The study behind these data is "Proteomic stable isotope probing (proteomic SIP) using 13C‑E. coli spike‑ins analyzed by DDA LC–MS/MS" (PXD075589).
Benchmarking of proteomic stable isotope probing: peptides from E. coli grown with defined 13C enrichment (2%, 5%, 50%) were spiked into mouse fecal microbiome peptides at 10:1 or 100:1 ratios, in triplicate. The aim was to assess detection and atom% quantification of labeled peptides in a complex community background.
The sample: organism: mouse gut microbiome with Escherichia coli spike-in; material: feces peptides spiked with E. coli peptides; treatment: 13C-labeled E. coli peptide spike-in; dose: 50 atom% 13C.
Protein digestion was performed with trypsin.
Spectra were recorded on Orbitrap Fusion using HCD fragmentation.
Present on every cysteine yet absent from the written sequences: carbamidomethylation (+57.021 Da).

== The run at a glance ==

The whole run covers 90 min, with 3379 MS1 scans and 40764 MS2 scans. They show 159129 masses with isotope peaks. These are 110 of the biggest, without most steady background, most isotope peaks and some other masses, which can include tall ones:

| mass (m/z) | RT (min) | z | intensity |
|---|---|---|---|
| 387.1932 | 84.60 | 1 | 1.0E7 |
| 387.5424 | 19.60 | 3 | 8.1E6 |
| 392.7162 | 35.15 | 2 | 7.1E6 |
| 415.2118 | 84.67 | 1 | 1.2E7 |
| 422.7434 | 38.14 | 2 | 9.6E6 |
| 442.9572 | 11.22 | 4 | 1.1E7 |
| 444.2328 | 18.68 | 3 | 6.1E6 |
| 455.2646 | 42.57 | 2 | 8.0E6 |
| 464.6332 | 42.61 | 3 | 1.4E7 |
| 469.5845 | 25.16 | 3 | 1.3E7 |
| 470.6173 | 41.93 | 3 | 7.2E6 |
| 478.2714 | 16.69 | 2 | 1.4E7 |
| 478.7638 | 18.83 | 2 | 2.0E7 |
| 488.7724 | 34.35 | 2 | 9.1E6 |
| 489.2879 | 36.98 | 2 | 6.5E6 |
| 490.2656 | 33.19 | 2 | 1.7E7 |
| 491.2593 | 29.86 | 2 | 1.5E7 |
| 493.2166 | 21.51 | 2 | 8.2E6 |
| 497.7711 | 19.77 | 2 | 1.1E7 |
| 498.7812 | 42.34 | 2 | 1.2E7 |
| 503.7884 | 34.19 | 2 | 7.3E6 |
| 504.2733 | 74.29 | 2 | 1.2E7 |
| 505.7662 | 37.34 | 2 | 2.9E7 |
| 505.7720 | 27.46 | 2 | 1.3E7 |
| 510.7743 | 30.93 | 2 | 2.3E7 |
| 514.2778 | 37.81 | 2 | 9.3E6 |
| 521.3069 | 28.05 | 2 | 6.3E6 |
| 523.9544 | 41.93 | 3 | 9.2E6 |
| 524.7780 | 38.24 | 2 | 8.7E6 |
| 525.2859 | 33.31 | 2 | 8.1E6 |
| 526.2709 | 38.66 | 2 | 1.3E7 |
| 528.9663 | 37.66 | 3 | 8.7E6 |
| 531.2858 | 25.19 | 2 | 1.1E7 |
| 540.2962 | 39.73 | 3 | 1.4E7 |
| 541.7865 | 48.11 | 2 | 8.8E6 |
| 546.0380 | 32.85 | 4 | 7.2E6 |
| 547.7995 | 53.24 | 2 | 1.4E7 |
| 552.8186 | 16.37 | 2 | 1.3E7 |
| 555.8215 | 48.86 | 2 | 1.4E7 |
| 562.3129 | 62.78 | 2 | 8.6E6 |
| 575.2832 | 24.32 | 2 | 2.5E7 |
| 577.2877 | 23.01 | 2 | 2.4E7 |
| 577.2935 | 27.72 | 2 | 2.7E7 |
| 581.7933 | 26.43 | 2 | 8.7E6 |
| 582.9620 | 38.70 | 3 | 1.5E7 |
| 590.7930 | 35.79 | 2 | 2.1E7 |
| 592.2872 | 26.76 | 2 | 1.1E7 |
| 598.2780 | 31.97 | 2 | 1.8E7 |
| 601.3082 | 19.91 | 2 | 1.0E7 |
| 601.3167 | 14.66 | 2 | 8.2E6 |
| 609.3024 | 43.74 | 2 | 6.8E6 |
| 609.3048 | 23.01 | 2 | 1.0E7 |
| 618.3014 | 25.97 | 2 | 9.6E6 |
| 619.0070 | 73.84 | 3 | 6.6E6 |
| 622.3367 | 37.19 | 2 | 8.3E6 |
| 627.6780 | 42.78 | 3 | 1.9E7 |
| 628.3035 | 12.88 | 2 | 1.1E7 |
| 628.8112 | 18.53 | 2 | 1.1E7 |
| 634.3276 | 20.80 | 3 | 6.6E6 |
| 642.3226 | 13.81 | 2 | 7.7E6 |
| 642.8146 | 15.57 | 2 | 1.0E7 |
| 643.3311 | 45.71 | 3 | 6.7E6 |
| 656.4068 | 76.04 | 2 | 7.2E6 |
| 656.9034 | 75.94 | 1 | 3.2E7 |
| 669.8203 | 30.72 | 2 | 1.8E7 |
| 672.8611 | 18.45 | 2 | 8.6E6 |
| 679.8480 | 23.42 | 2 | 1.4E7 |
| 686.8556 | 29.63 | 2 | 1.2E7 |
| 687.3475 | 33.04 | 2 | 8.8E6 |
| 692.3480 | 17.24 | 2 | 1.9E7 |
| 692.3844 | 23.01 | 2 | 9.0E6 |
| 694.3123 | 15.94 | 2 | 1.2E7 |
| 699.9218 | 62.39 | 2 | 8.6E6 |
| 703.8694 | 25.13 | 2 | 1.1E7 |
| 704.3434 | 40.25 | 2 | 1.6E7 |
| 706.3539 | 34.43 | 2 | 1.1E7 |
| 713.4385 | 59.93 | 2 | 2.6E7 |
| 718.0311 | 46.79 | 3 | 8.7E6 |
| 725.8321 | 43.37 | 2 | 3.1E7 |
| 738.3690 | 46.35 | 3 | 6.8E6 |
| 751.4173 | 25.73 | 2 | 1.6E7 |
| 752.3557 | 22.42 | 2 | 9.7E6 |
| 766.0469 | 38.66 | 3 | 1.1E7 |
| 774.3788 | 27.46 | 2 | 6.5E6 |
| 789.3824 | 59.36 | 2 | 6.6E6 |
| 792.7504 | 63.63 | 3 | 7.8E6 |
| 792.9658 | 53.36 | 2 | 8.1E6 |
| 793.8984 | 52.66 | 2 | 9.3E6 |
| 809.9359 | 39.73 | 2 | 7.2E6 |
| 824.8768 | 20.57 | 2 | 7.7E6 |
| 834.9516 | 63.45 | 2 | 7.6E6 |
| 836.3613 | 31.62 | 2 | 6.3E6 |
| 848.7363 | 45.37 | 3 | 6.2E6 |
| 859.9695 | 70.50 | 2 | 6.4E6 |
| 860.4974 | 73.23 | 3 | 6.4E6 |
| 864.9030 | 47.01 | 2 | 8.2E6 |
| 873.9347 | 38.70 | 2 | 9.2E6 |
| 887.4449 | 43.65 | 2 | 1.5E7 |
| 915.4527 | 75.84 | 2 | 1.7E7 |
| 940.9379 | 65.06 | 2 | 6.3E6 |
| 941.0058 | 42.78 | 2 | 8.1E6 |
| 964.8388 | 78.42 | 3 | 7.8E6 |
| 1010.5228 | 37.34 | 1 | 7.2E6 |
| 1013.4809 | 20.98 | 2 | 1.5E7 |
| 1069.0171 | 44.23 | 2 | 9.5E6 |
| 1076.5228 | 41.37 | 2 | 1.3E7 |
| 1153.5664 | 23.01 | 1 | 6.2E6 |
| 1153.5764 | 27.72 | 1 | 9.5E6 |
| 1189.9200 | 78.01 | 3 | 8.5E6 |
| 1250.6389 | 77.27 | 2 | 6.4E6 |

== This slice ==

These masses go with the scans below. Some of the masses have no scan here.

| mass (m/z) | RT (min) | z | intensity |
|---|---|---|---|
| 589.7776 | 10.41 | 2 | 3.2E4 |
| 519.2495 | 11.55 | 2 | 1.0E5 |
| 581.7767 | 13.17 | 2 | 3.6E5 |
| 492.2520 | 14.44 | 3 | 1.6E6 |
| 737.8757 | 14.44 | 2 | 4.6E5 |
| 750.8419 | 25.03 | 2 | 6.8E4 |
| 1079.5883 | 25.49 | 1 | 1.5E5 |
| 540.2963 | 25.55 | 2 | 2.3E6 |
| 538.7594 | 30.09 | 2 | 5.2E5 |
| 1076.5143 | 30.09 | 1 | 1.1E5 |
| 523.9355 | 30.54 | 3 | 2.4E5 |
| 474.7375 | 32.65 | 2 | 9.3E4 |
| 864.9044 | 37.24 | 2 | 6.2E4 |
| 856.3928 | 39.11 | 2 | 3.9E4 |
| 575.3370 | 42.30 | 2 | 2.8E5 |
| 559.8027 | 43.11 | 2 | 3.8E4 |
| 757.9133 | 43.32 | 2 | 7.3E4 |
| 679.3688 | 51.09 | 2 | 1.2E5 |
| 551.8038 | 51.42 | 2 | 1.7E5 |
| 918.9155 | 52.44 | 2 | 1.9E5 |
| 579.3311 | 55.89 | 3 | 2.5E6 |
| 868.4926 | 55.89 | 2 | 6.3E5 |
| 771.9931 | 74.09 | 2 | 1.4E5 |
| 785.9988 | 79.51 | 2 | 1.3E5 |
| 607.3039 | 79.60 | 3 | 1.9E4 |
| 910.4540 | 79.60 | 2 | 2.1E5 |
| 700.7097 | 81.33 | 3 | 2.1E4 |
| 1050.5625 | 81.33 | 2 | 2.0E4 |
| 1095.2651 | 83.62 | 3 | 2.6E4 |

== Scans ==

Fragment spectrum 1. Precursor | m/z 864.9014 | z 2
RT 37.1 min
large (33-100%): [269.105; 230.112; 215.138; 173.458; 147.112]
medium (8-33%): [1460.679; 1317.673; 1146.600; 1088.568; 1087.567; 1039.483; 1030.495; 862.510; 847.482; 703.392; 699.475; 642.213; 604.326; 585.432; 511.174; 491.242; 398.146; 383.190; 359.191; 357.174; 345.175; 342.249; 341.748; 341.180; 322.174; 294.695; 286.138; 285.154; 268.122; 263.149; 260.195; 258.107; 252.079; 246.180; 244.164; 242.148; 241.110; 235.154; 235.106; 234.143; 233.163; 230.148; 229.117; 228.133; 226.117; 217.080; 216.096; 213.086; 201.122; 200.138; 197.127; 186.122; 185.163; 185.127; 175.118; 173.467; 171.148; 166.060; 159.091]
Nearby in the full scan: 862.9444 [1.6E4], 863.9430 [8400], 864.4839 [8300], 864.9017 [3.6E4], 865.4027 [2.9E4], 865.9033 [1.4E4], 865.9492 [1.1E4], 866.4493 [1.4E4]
Annotated peaks: y1 (147.112), y2 (234.143), y4 (491.242), y5 (604.326), y6 (703.392), y9 (1087.567), y12 (1460.679), b2 (269.105), b3 (398.146), b5 (642.213), y3-NH3 (345.175), a2 (241.110), int. HEED (511.174), Imm-W (159.091), y9 iso1 (1088.568)
Best hit: MHEEDPTWVIEQSK
Assignment confidence: high, 99%
Other contenders: none close

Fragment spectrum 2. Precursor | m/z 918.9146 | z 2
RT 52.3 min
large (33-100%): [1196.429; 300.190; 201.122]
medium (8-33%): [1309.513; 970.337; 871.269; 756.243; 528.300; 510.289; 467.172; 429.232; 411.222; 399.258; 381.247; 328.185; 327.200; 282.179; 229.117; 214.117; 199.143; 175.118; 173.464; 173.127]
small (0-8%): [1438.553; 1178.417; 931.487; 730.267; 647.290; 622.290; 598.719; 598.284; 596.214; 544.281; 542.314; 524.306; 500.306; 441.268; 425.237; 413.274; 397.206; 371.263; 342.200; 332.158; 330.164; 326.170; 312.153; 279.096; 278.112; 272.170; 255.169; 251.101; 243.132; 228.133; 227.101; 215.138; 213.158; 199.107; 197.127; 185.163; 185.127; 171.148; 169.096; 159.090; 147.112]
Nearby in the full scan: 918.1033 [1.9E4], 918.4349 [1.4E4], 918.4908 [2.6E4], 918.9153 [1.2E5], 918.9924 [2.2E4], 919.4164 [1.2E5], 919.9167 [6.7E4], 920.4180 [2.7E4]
Annotated peaks: y1 (147.112), y3 (467.172), y4 (596.214), y5 (756.243), y6 (871.269), y7 (970.337), y9 (1196.429), y9²⁺ (598.719), y10 (1309.513), y11 (1438.553), b2 (201.122), b3 (300.190), b4 (399.258), b5 (528.300), y9-H2O (1178.417), b3-H2O (282.179), b4-H2O (381.247), b5-H2O (510.289), a2 (173.127), a4 (371.263), a5 (500.306), int. VV-CO (171.148), int. IV-CO (185.163), int. PE-CO (199.107), int. VV (199.143), int. IV (213.158), int. EI-CO (215.138), int. PE (227.101), int. VE (229.117), int. EI (243.132), int. PEV (326.170), int. VVE (328.185), int. VEI (342.200), int. IVVE (441.268), int. PEVDCE (730.267)
Best hit: SIVVEIPEVDCECCK
Assignment confidence: high, 99%
Other contenders: none close

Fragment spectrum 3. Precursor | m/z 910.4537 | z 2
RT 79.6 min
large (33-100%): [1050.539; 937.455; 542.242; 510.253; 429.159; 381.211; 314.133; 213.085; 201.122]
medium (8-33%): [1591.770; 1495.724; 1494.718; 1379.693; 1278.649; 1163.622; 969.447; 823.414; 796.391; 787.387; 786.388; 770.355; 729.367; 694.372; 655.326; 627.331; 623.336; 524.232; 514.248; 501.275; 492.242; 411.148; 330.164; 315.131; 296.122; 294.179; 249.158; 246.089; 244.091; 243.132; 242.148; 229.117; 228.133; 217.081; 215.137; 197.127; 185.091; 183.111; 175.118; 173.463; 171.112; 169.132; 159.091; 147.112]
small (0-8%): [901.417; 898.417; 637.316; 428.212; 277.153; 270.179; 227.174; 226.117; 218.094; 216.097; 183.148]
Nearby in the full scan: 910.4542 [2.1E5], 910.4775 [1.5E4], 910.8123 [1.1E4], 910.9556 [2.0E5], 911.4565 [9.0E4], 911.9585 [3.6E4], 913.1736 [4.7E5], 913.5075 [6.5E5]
Annotated peaks: y1 (147.112), y2 (294.179), y3 (381.211), y4 (510.253), y5 (623.336), y6 (694.372), y7 (823.414), y8 (937.455), y9 (1050.539), y10 (1163.622), y11 (1278.649), y12 (1379.693), y13 (1494.718), y14 (1591.770), y14²⁺ (796.391), b2 (229.117), b5 (542.242), b7 (770.355), y2-NH3 (277.153), y4-H2O (492.242), y14-H2O²⁺ (787.387), b5-H2O (524.232), a2 (201.122), a5 (514.248), int. PD-CO (185.091), int. PD (213.085), int. LE-CO (215.137), int. NE-CO (216.097), int. DT (217.081), int. LL (227.174), int. LN (228.133), int. LE (243.132), int. NE (244.091), int. PDT-H2O (296.122), int. PDT (314.133), int. TDL (330.164), int. LNEA (428.212), int. PDTD (429.159), int. PDTDLL (655.326), y13 iso1 (1495.724)
Best hit: DLPDTDLLNEALESFK
Assignment confidence: high, 99%
Other contenders: none close

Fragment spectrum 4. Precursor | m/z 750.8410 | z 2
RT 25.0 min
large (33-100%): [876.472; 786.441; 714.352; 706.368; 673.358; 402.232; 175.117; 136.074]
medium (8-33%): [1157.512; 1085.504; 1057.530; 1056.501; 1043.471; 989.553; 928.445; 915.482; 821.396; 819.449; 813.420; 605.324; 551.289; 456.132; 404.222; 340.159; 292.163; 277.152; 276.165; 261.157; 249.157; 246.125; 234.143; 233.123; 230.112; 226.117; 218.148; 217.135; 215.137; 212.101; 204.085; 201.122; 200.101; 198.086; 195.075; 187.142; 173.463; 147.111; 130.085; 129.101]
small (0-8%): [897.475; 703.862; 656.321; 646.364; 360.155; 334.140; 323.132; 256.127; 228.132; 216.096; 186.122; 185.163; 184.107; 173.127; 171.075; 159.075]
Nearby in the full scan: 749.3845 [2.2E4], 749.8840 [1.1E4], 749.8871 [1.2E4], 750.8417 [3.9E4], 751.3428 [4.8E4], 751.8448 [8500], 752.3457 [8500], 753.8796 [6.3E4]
Annotated peaks: y1 (175.117), y2 (276.165), y3 (404.222), y4 (551.289), y5 (714.352), y6 (813.420), y7 (928.445), y8 (1043.471), y9 (1157.512), b3 (216.096), b3-H2O (198.086), Imm-Y (136.074)
Best hit: GSAQNDDVYFQTR
Assignment confidence: high, 99%
Other contenders: none close

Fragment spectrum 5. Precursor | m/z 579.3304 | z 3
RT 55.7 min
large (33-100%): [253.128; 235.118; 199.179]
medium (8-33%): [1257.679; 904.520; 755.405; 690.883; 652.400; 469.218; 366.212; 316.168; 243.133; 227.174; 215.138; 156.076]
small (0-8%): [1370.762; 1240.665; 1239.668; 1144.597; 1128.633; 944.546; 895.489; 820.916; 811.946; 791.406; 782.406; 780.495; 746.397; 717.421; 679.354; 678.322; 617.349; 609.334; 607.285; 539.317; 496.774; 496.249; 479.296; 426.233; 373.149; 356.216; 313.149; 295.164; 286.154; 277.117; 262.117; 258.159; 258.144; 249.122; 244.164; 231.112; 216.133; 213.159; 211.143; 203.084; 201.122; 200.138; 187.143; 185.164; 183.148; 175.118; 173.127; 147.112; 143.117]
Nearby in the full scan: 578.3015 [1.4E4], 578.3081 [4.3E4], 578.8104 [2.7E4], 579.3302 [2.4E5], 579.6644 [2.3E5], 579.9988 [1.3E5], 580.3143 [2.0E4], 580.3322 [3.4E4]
Annotated peaks: y1 (156.076), y2 (253.128), y3 (366.212), y4 (479.296), y8 (904.520), y11²⁺ (617.349), y12²⁺ (690.883), y13²⁺ (755.405), y14²⁺ (811.946), b2 (227.174), b3 (356.216), b10 (1144.597), b11 (1257.679), b12 (1370.762), y2-H2O (235.118), y13-H2O²⁺ (746.397), b11-H2O (1239.668), a2 (199.179), int. LP-CO (183.148), int. TL-CO (187.143), int. LP (211.143), int. TL (215.138), int. SK (216.133), int. LE (243.133), int. EF-CO (249.122), int. FN (262.117), int. EF (277.117), int. PNT (313.149), int. PNTL (426.233), int. PNTLL (539.317), int. PNTLLL (652.400), b11-H2O iso1 (1240.665)
Best hit: ILEFNSKPNTLLLPH
Assignment confidence: high, 99%
Other contenders: none close

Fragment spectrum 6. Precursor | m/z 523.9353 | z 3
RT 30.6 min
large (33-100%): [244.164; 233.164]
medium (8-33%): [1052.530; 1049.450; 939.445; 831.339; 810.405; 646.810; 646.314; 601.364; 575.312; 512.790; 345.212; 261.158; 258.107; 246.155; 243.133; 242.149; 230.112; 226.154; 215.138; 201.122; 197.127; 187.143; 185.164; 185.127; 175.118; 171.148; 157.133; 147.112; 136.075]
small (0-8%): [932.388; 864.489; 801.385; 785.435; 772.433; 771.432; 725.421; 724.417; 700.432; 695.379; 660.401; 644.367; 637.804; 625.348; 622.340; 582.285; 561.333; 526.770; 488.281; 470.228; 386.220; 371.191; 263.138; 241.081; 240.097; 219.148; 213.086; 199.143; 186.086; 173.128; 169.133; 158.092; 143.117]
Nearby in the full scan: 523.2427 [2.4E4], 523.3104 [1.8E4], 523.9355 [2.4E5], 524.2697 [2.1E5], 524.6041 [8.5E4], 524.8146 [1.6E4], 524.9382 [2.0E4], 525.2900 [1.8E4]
Annotated peaks: nothing assigned
Best hit: unidentified

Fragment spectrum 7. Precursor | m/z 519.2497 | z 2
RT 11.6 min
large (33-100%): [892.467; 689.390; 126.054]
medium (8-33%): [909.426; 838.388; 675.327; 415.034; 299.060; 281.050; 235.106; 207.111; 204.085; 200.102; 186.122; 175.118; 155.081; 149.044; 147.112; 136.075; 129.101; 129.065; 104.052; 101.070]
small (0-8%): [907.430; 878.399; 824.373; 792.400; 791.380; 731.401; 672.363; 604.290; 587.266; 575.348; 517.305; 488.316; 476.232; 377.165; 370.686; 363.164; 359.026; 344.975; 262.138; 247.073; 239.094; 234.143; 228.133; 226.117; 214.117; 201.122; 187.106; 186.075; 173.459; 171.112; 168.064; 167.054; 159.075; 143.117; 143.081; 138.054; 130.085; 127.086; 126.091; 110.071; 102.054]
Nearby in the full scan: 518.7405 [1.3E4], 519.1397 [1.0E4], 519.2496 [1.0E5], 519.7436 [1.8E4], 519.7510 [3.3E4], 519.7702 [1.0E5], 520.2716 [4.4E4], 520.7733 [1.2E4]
Annotated peaks: y1 (147.112), y2 (262.138), y3 (377.165), y4 (476.232), y5 (604.290), y6 (675.327), y7 (838.388), y8 (909.426), b2 (129.065), b3 (200.102), b4 (363.164), y1-H2O (129.101), y1-NH3 (130.085), y5-NH3 (587.266), a2 (101.070), Imm-Y (136.075)
Best hit: GAAYAQVDDK
Assignment confidence: high, 99%
Other contenders: none close

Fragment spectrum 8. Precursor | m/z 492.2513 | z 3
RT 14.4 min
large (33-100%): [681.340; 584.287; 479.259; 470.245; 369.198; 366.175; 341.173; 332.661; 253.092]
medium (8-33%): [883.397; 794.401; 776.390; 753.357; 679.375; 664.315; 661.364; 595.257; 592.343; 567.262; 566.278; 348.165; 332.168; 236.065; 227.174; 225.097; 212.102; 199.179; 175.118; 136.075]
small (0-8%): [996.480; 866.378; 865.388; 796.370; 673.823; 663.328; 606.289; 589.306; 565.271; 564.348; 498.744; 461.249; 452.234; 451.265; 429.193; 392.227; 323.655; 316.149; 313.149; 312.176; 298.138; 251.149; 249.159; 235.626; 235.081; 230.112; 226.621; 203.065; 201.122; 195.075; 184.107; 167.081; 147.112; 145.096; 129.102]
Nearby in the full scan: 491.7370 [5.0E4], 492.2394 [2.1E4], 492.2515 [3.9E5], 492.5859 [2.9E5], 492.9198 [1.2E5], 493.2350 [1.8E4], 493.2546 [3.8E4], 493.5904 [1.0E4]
Annotated peaks: y1 (175.118), y2 (312.176), y3 (369.198), y4 (470.245), y4²⁺ (235.626), y5 (584.287), y6 (681.340), y6²⁺ (341.173), y7 (796.370), y8 (883.397), y9 (996.480), y9²⁺ (498.744), b2 (253.092), b3 (366.175), b4 (479.259), b5 (592.343), b6 (679.375), b7 (794.401), y4-H2O (452.234), y4-H2O²⁺ (226.621), y5-H2O (566.278), y5-NH3 (567.262), y6-H2O (663.328), y6-NH3 (664.315), y6-H2O²⁺ (332.168), y6-NH3²⁺ (332.661), y8-H2O (865.388), y8-NH3 (866.378), b2-H2O (235.081), b3-H2O (348.165), b4-H2O (461.249), b6-H2O (661.364), b7-H2O (776.390), a2 (225.097), a4 (451.265), a5 (564.348), int. PN-CO (184.107), int. II-CO (199.179), int. LS (201.122), int. SD (203.065), int. PN (212.102), int. II (227.174), int. HI (251.149), int. LSD-H2O (298.138), int. PNT (313.149), int. LSD (316.149)
Best hit: DHIILSDPNTGHR
Assignment confidence: high, 99%
Other contenders: none close

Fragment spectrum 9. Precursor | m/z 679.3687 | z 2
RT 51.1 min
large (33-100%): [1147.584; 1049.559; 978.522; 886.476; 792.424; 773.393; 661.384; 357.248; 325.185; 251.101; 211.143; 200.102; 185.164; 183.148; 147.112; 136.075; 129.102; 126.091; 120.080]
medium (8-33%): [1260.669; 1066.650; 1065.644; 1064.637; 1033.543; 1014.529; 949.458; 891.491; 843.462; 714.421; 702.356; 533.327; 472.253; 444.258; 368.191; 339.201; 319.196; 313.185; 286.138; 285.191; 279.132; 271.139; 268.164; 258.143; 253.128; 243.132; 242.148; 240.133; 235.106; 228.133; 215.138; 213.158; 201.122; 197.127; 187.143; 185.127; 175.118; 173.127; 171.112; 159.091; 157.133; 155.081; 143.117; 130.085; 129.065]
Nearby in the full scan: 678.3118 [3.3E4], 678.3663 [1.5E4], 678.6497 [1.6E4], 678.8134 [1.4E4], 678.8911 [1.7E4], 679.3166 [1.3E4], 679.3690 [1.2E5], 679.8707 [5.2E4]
Annotated peaks: y1 (147.112), y3 (357.248), y6 (702.356), y7 (773.393), y8 (886.476), y9 (1033.543), y10 (1147.584), y11 (1260.669), b2 (211.143), b3 (325.185), b4 (472.253), y1-H2O (129.102), y1-NH3 (130.085), a2 (183.148), a4 (444.258), Imm-F (120.080)
Best hit: PLNFLACNAPIK
Assignment confidence: high, 99%
Other contenders: none close

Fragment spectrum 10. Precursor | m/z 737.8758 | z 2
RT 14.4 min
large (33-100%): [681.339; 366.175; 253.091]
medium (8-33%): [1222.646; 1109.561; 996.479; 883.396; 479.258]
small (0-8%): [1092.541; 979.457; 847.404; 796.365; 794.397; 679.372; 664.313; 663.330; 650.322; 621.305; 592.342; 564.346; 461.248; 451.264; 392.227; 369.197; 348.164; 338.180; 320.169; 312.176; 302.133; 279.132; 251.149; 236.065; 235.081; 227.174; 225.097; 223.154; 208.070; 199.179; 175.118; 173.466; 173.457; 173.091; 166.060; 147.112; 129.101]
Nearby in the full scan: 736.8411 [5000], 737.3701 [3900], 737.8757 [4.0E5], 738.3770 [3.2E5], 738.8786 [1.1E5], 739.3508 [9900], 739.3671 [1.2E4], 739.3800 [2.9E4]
Same neutral mass as scan 8, at another charge and at about the same time. Recurring here: scan 8's b7, y1, y2, y3, y6, y7, y8 and y9.
Annotated peaks: y1 (175.118), y2 (312.176), y3 (369.197), y6 (681.339), y7 (796.365), y8 (883.396), y9 (996.479), y10 (1109.561), y11 (1222.646), b2 (253.091), b3 (366.175), b4 (479.258), b5 (592.342), b6 (679.372), b7 (794.397), y6-H2O (663.330), y6-NH3 (664.313), y9-NH3 (979.457), y10-NH3 (1092.541), b2-H2O (235.081), b3-H2O (348.164), b4-H2O (461.248), a2 (225.097), a3 (338.180), a4 (451.264), a5 (564.346), int. II-CO (199.179), int. HI-CO (223.154), int. II (227.174), int. HI (251.149)
Best hit: DHIILSDPNTGHR
Assignment confidence: high, 99%
Other contenders: none close

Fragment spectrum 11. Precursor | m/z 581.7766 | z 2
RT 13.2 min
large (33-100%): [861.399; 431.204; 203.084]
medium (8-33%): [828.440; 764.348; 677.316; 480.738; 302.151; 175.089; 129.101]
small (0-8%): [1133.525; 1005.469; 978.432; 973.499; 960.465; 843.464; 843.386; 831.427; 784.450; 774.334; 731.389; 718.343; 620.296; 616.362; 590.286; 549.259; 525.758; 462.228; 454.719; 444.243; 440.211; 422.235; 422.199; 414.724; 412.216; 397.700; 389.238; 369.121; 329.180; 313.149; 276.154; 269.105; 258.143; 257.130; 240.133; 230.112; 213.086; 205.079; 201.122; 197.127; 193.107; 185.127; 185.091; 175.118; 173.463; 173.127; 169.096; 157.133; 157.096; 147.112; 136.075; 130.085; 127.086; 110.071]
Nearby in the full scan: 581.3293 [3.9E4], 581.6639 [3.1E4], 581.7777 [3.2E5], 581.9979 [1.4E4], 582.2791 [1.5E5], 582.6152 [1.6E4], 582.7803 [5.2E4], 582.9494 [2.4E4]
Annotated peaks: y1 (175.118), y4 (462.228), y5 (549.259), y6 (620.296), y7 (677.316), y8 (764.348), y9 (861.399), y9²⁺ (431.204), y10 (960.465), y10²⁺ (480.738), b2 (203.084), b3 (302.151), y9-H2O (843.386), y9-H2O²⁺ (422.199), a2 (175.089), int. PS-CO (157.096), int. PS (185.091), int. VP (197.127), int. PSGA (313.149)
Best hit: AMVPSGASTGER
Assignment confidence: fairly high, 90%
Other contenders: none close

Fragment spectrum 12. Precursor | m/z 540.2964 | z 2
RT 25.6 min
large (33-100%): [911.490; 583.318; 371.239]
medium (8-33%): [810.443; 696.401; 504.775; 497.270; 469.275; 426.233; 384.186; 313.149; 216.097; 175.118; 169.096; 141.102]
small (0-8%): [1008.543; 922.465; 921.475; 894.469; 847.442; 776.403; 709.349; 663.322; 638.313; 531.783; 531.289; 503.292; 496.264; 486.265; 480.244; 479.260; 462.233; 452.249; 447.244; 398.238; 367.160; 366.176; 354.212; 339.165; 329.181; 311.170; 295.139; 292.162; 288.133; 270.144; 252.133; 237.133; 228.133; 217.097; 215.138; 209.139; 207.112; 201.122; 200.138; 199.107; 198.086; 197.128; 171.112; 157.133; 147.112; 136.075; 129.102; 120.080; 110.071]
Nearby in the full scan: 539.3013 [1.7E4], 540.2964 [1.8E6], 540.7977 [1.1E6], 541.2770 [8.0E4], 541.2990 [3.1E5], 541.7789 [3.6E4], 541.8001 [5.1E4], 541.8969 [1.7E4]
Annotated peaks: y1 (175.118), y3 (371.239), y4 (486.265), y5 (583.318), y5²⁺ (292.162), y6 (696.401), y7 (810.443), y8 (911.490), y9 (1008.543), y9²⁺ (504.775), b2 (169.096), b3 (270.144), b4 (384.186), b5 (497.270), b7 (709.349), y3-NH3 (354.212), y8-NH3 (894.469), y8-H2O²⁺ (447.244), y9-NH3²⁺ (496.264), b3-H2O (252.133), b4-H2O (366.176), b4-NH3 (367.160), b5-H2O (479.260), b5-NH3 (480.244), a2 (141.102), a5 (469.275), precursor-H2O²⁺ (531.289), precursor-NH3²⁺ (531.783), int. PT-CO (171.112), int. PV (197.128), int. TN-H2O (198.086), int. PT (199.107), int. NL-CO (200.138), int. TN (216.097), int. NL (228.133), int. PTN-H2O (295.139), int. TNL-H2O (311.170), int. PTN (313.149), int. TNL (329.181), int. PTNL (426.233), int. PTNLPD (638.313)
Best hit: APTNLPDPVR
Assignment confidence: high, 99%
Other contenders: none close

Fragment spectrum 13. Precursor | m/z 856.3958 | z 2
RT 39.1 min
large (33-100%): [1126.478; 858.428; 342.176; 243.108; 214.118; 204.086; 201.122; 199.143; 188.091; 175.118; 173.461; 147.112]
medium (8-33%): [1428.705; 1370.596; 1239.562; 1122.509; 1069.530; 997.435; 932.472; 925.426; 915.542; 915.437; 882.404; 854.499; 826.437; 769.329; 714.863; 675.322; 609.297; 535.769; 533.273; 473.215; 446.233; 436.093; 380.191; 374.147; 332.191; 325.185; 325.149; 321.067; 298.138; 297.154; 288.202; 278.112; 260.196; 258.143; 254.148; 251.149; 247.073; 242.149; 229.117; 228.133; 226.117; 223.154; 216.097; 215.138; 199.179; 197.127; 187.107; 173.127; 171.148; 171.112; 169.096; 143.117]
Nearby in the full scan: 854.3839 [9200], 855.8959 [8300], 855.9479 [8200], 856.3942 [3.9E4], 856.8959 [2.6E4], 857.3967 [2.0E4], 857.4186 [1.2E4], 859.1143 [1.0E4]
Annotated peaks: y1 (147.112), y3 (332.191), y4 (446.233), y5 (609.297), y6 (769.329), y7 (882.404), y8 (997.435), y9 (1126.478), y10 (1239.562), y11 (1370.596), b2 (214.118), b3 (342.176), b4 (473.215), y2-NH3 (201.122), b3-NH3 (325.149), int. NQM (374.147)
Best hit: VNQMIEDICYNNAK
Assignment confidence: high, 99%
Other contenders: none close

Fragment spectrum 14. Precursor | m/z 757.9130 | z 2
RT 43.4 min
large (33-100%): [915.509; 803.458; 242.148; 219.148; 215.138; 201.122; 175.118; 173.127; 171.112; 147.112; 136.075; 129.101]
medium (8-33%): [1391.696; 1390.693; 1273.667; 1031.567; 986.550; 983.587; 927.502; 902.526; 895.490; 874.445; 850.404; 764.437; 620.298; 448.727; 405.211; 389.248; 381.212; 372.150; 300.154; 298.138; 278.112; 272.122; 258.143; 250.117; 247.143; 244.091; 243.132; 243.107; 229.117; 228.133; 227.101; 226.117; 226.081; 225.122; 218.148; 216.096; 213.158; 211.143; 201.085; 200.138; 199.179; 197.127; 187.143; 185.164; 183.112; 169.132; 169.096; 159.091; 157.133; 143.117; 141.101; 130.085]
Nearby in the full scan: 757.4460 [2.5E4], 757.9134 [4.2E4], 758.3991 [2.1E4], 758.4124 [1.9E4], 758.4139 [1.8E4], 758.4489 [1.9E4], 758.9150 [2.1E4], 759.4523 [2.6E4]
Annotated peaks: y1 (175.118), y3 (389.248), y7 (803.458), y8 (902.526), y9 (1031.567), y11 (1273.667), b2 (242.148), b2-NH3 (225.122)
Best hit: LQNQEVSDLVLTR
Assignment confidence: fairly high, 90%
Other contenders: none close

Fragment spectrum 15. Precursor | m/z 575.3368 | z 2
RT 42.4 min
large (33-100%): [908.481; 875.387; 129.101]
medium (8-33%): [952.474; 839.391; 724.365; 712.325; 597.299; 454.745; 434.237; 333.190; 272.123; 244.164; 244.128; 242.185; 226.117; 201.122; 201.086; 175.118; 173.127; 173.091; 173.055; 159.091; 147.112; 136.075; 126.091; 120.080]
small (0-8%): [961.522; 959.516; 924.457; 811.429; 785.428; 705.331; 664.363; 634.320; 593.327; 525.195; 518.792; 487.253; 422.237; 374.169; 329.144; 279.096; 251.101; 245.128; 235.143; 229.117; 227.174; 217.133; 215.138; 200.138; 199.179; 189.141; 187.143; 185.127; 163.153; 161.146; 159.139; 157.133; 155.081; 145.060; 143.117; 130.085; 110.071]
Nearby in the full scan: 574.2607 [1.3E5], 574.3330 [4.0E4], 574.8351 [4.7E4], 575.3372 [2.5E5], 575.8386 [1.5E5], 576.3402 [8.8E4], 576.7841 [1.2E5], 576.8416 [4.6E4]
Annotated peaks: y1 (147.112), y3 (422.237), y5 (664.363), y6 (811.429), y7 (908.481), y7²⁺ (454.745), y8²⁺ (518.792), b2 (242.185), y1-H2O (129.101), y1-NH3 (130.085), b4-NH3²⁺ (235.143), Imm-F (120.080)
Best hit: IKPFEIFQK
Assignment confidence: high, 99%
Other contenders: none close

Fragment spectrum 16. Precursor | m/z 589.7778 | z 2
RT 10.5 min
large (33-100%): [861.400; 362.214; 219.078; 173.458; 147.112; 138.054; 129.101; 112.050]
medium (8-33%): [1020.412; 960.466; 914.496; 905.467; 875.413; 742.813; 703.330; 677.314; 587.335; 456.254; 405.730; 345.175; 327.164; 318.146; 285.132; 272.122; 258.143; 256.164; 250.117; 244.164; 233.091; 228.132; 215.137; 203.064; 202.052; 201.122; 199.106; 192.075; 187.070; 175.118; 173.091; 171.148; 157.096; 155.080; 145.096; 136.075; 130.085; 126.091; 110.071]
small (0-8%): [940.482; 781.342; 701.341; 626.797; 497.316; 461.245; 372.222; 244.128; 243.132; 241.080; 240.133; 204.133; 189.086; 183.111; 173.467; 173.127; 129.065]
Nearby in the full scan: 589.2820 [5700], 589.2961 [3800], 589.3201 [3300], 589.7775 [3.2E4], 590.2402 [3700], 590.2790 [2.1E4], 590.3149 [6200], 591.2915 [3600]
Against scan 11, this peptide measures about 16.00 Da heavier. Shared peaks include that scan's y1, y7, y9 and y10. Shifted by that mass: scan 11's b3 to 318.146.
Annotated peaks: y1 (175.118), y7 (677.314), y9 (861.400), y10 (960.466), b2 (219.078), b3 (318.146), b2-CH4SO (155.080)
Best hit: AM[Oxidation]VPSGASTGER
Assignment confidence: fairly high, 90%
Other contenders: none close

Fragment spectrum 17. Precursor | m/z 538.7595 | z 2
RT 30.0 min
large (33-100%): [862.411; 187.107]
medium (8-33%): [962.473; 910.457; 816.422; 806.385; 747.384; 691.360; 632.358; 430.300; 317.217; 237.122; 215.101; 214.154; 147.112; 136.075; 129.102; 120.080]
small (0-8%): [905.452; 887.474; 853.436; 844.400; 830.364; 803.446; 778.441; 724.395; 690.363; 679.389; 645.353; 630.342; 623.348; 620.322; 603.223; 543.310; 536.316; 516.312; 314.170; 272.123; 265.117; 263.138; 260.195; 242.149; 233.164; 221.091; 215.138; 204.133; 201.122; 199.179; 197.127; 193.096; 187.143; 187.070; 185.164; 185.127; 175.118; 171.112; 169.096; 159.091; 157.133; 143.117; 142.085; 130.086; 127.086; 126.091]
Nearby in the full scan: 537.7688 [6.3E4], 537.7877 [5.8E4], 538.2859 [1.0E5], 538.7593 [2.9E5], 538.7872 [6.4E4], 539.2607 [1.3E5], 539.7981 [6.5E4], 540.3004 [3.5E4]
Annotated peaks: y1 (147.112), y2 (260.195), y3 (317.217), y4 (430.300), y6 (632.358), y7 (747.384), y8 (862.411), b2 (215.101), y1-H2O (129.102), y1-NH3 (130.086), y8-H2O (844.400), a2 (187.107), int. LG-CO (143.117), int. LG (171.112)
Best hit: DVDDSDLGLK
Assignment confidence: high, 99%
Other contenders: none close

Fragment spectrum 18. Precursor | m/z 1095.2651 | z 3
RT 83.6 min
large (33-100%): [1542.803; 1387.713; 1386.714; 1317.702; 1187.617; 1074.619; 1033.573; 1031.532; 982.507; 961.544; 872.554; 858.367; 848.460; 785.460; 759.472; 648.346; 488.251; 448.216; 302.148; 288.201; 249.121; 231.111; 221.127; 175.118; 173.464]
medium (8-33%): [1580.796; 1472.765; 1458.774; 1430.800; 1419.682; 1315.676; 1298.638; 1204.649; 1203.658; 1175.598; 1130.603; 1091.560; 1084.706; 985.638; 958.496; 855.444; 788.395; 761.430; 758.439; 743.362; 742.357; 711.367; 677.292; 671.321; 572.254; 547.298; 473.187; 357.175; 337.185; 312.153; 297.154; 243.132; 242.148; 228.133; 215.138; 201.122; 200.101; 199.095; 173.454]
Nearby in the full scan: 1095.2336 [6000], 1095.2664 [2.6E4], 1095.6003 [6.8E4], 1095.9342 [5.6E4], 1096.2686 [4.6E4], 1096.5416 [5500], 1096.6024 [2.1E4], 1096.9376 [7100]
Annotated peaks: y1 (175.118), y4 (547.298), y5 (648.346), y6 (761.430), y7 (848.460), y8 (961.544), y9 (1074.619), y10 (1203.658), y11 (1317.702), y12 (1430.800), b2 (249.121), b9 (1033.573), b2-H2O (231.111), a2 (221.127), int. LNE (357.175), int. LTCL (488.251)
Best hit: TFPPQVHLLPPPSEELALNELLSLTCLVR
Assignment confidence: fairly high, 90%
Other contenders: none close

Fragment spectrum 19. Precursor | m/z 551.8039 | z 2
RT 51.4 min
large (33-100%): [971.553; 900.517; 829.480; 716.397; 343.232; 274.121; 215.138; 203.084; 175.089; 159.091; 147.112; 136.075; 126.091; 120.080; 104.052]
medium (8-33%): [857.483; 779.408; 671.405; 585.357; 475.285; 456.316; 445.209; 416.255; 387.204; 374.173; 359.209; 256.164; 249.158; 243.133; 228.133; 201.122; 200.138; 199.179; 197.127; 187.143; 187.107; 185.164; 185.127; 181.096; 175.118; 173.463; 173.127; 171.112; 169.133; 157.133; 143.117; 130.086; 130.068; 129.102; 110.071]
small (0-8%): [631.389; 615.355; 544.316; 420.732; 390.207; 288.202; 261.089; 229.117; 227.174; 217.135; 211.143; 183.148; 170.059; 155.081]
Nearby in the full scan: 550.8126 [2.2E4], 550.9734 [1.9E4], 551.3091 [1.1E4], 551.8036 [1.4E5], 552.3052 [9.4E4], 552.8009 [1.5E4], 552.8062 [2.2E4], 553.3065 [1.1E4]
Annotated peaks: y1 (147.112), y3 (343.232), y4 (456.316), y5 (585.357), y6 (716.397), y7 (829.480), y8 (900.517), y9 (971.553), b2 (203.084), b3 (274.121), b4 (387.204), y1-H2O (129.102), y1-NH3 (130.086), a2 (175.089), a4 (359.209), int. AL-CO (157.133), int. PV-CO (169.133), int. LP-CO (183.148), int. AL (185.127), int. PV (197.127), int. LP (211.143), int. EL-CO (215.138), int. EL (243.133), int. AAL (256.164), int. ME (261.089), int. LME (374.173), int. ALME (445.209), Imm-M (104.052)
Best hit: MAALMELPVK
Assignment confidence: high, 99%
Other contenders: none close

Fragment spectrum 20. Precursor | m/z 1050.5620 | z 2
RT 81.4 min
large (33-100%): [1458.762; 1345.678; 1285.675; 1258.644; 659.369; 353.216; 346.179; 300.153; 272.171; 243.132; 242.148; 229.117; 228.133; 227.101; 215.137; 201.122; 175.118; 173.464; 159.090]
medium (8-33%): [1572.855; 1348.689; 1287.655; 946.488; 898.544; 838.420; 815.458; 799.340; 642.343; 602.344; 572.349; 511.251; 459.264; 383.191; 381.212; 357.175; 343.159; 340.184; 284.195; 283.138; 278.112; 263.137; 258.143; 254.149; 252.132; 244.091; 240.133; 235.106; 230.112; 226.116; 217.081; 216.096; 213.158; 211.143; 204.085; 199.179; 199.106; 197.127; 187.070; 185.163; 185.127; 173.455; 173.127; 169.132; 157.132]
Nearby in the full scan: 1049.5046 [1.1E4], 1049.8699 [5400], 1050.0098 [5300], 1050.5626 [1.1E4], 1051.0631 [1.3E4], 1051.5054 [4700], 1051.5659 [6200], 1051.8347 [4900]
Annotated peaks: y1 (175.118), y4 (346.179), y5 (459.264), y6 (572.349), y9 (898.544), y12 (1258.644), y13 (1345.678), y14 (1458.762), b2 (229.117), b3 (300.153), b6 (642.343), b4-H2O (383.191), b5-H2O (511.251), a2 (201.122), int. LGG (228.133), int. ILG (284.195), int. DIN (343.159)
Best hit: DIATQLISNMDINVILGGGR
Assignment confidence: high, 99%
Other contenders: none close

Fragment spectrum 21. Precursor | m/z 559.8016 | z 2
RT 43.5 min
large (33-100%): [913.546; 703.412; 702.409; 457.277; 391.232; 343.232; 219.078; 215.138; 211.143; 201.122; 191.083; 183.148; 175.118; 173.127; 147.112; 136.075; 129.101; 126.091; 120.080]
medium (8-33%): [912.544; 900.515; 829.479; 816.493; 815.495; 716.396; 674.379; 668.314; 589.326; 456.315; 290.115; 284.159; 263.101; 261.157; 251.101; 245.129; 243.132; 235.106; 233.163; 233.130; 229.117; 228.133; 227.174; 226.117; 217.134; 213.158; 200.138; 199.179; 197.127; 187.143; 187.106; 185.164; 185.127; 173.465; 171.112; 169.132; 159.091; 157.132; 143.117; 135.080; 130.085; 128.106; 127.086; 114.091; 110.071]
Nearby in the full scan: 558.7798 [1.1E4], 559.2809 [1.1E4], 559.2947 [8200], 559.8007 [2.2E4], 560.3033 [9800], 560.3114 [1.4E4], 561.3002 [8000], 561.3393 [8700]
Compared with scan 19, this peptide measures about 16.00 Da heavier. Recurring here: scan 19's y1, y3, y4, y6, y7 and y8. Moved by the same mass: that scan's b2 to 219.078, b3 to 290.115.
Annotated peaks: y1 (147.112), y3 (343.232), y4 (456.315), y6 (716.396), y7 (829.479), y8 (900.515), b2 (219.078), b3 (290.115), y1-H2O (129.101), y1-NH3 (130.085), b3-CH4SO (226.117), a2 (191.083)
Best hit: M[Oxidation]AALMELPVK
Assignment confidence: high, 99%
Other contenders: none close

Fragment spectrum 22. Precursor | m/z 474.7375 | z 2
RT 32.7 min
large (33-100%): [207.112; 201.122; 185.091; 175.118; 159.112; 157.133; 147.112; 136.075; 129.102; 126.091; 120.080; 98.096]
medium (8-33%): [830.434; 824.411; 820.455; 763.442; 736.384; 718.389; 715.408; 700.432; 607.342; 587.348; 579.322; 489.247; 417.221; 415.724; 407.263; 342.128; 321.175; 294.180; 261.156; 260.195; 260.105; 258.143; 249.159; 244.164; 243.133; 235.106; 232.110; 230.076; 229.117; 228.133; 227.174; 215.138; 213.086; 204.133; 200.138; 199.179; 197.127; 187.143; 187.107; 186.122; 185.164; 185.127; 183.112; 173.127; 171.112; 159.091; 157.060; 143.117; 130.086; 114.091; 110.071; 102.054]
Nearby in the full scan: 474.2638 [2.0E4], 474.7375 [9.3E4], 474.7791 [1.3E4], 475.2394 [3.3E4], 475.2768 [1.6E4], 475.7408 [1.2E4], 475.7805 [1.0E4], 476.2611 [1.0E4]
Annotated peaks: y1 (147.112), y2 (294.180), y3 (407.263), y5 (607.342), y6 (736.384), y7²⁺ (417.221), b2 (213.086), b3 (342.128), y1-H2O (129.102), y1-NH3 (130.086), a2 (185.091), Imm-E (102.054), Imm-F (120.080)
Best hit: DPEAEIFK
Assignment confidence: high, 99%
Other contenders: none close

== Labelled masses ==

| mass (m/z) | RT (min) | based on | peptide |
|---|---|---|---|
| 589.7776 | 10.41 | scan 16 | AM[Oxidation]VPSGASTGER |
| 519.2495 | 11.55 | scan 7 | GAAYAQVDDK |
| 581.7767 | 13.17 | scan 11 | AMVPSGASTGER |
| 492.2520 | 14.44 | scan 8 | DHIILSDPNTGHR |
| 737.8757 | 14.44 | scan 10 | DHIILSDPNTGHR |
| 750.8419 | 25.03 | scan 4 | GSAQNDDVYFQTR |
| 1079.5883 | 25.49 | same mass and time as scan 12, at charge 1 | APTNLPDPVR |
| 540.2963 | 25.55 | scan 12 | APTNLPDPVR |
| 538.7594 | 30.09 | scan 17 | DVDDSDLGLK |
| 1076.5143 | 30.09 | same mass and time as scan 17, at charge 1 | DVDDSDLGLK |
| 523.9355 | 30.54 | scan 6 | unlabelled |
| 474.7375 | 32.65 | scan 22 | DPEAEIFK |
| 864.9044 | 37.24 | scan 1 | MHEEDPTWVIEQSK |
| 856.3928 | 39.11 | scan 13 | VNQMIEDICYNNAK |
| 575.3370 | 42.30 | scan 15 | IKPFEIFQK |
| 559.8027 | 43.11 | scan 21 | M[Oxidation]AALMELPVK |
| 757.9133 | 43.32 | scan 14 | LQNQEVSDLVLTR |
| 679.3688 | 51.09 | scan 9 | PLNFLACNAPIK |
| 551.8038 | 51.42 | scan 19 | MAALMELPVK |
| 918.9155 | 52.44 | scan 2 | SIVVEIPEVDCECCK |
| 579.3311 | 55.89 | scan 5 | ILEFNSKPNTLLLPH |
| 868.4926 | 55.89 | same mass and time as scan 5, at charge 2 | ILEFNSKPNTLLLPH |
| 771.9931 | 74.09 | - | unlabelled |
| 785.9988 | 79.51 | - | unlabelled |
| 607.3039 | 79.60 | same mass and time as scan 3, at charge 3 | DLPDTDLLNEALESFK |
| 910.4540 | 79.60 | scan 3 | DLPDTDLLNEALESFK |
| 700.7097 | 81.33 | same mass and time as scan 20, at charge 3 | DIATQLISNMDINVILGGGR |
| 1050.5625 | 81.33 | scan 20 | DIATQLISNMDINVILGGGR |
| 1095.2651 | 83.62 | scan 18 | TFPPQVHLLPPPSEELALNELLSLTCLVR |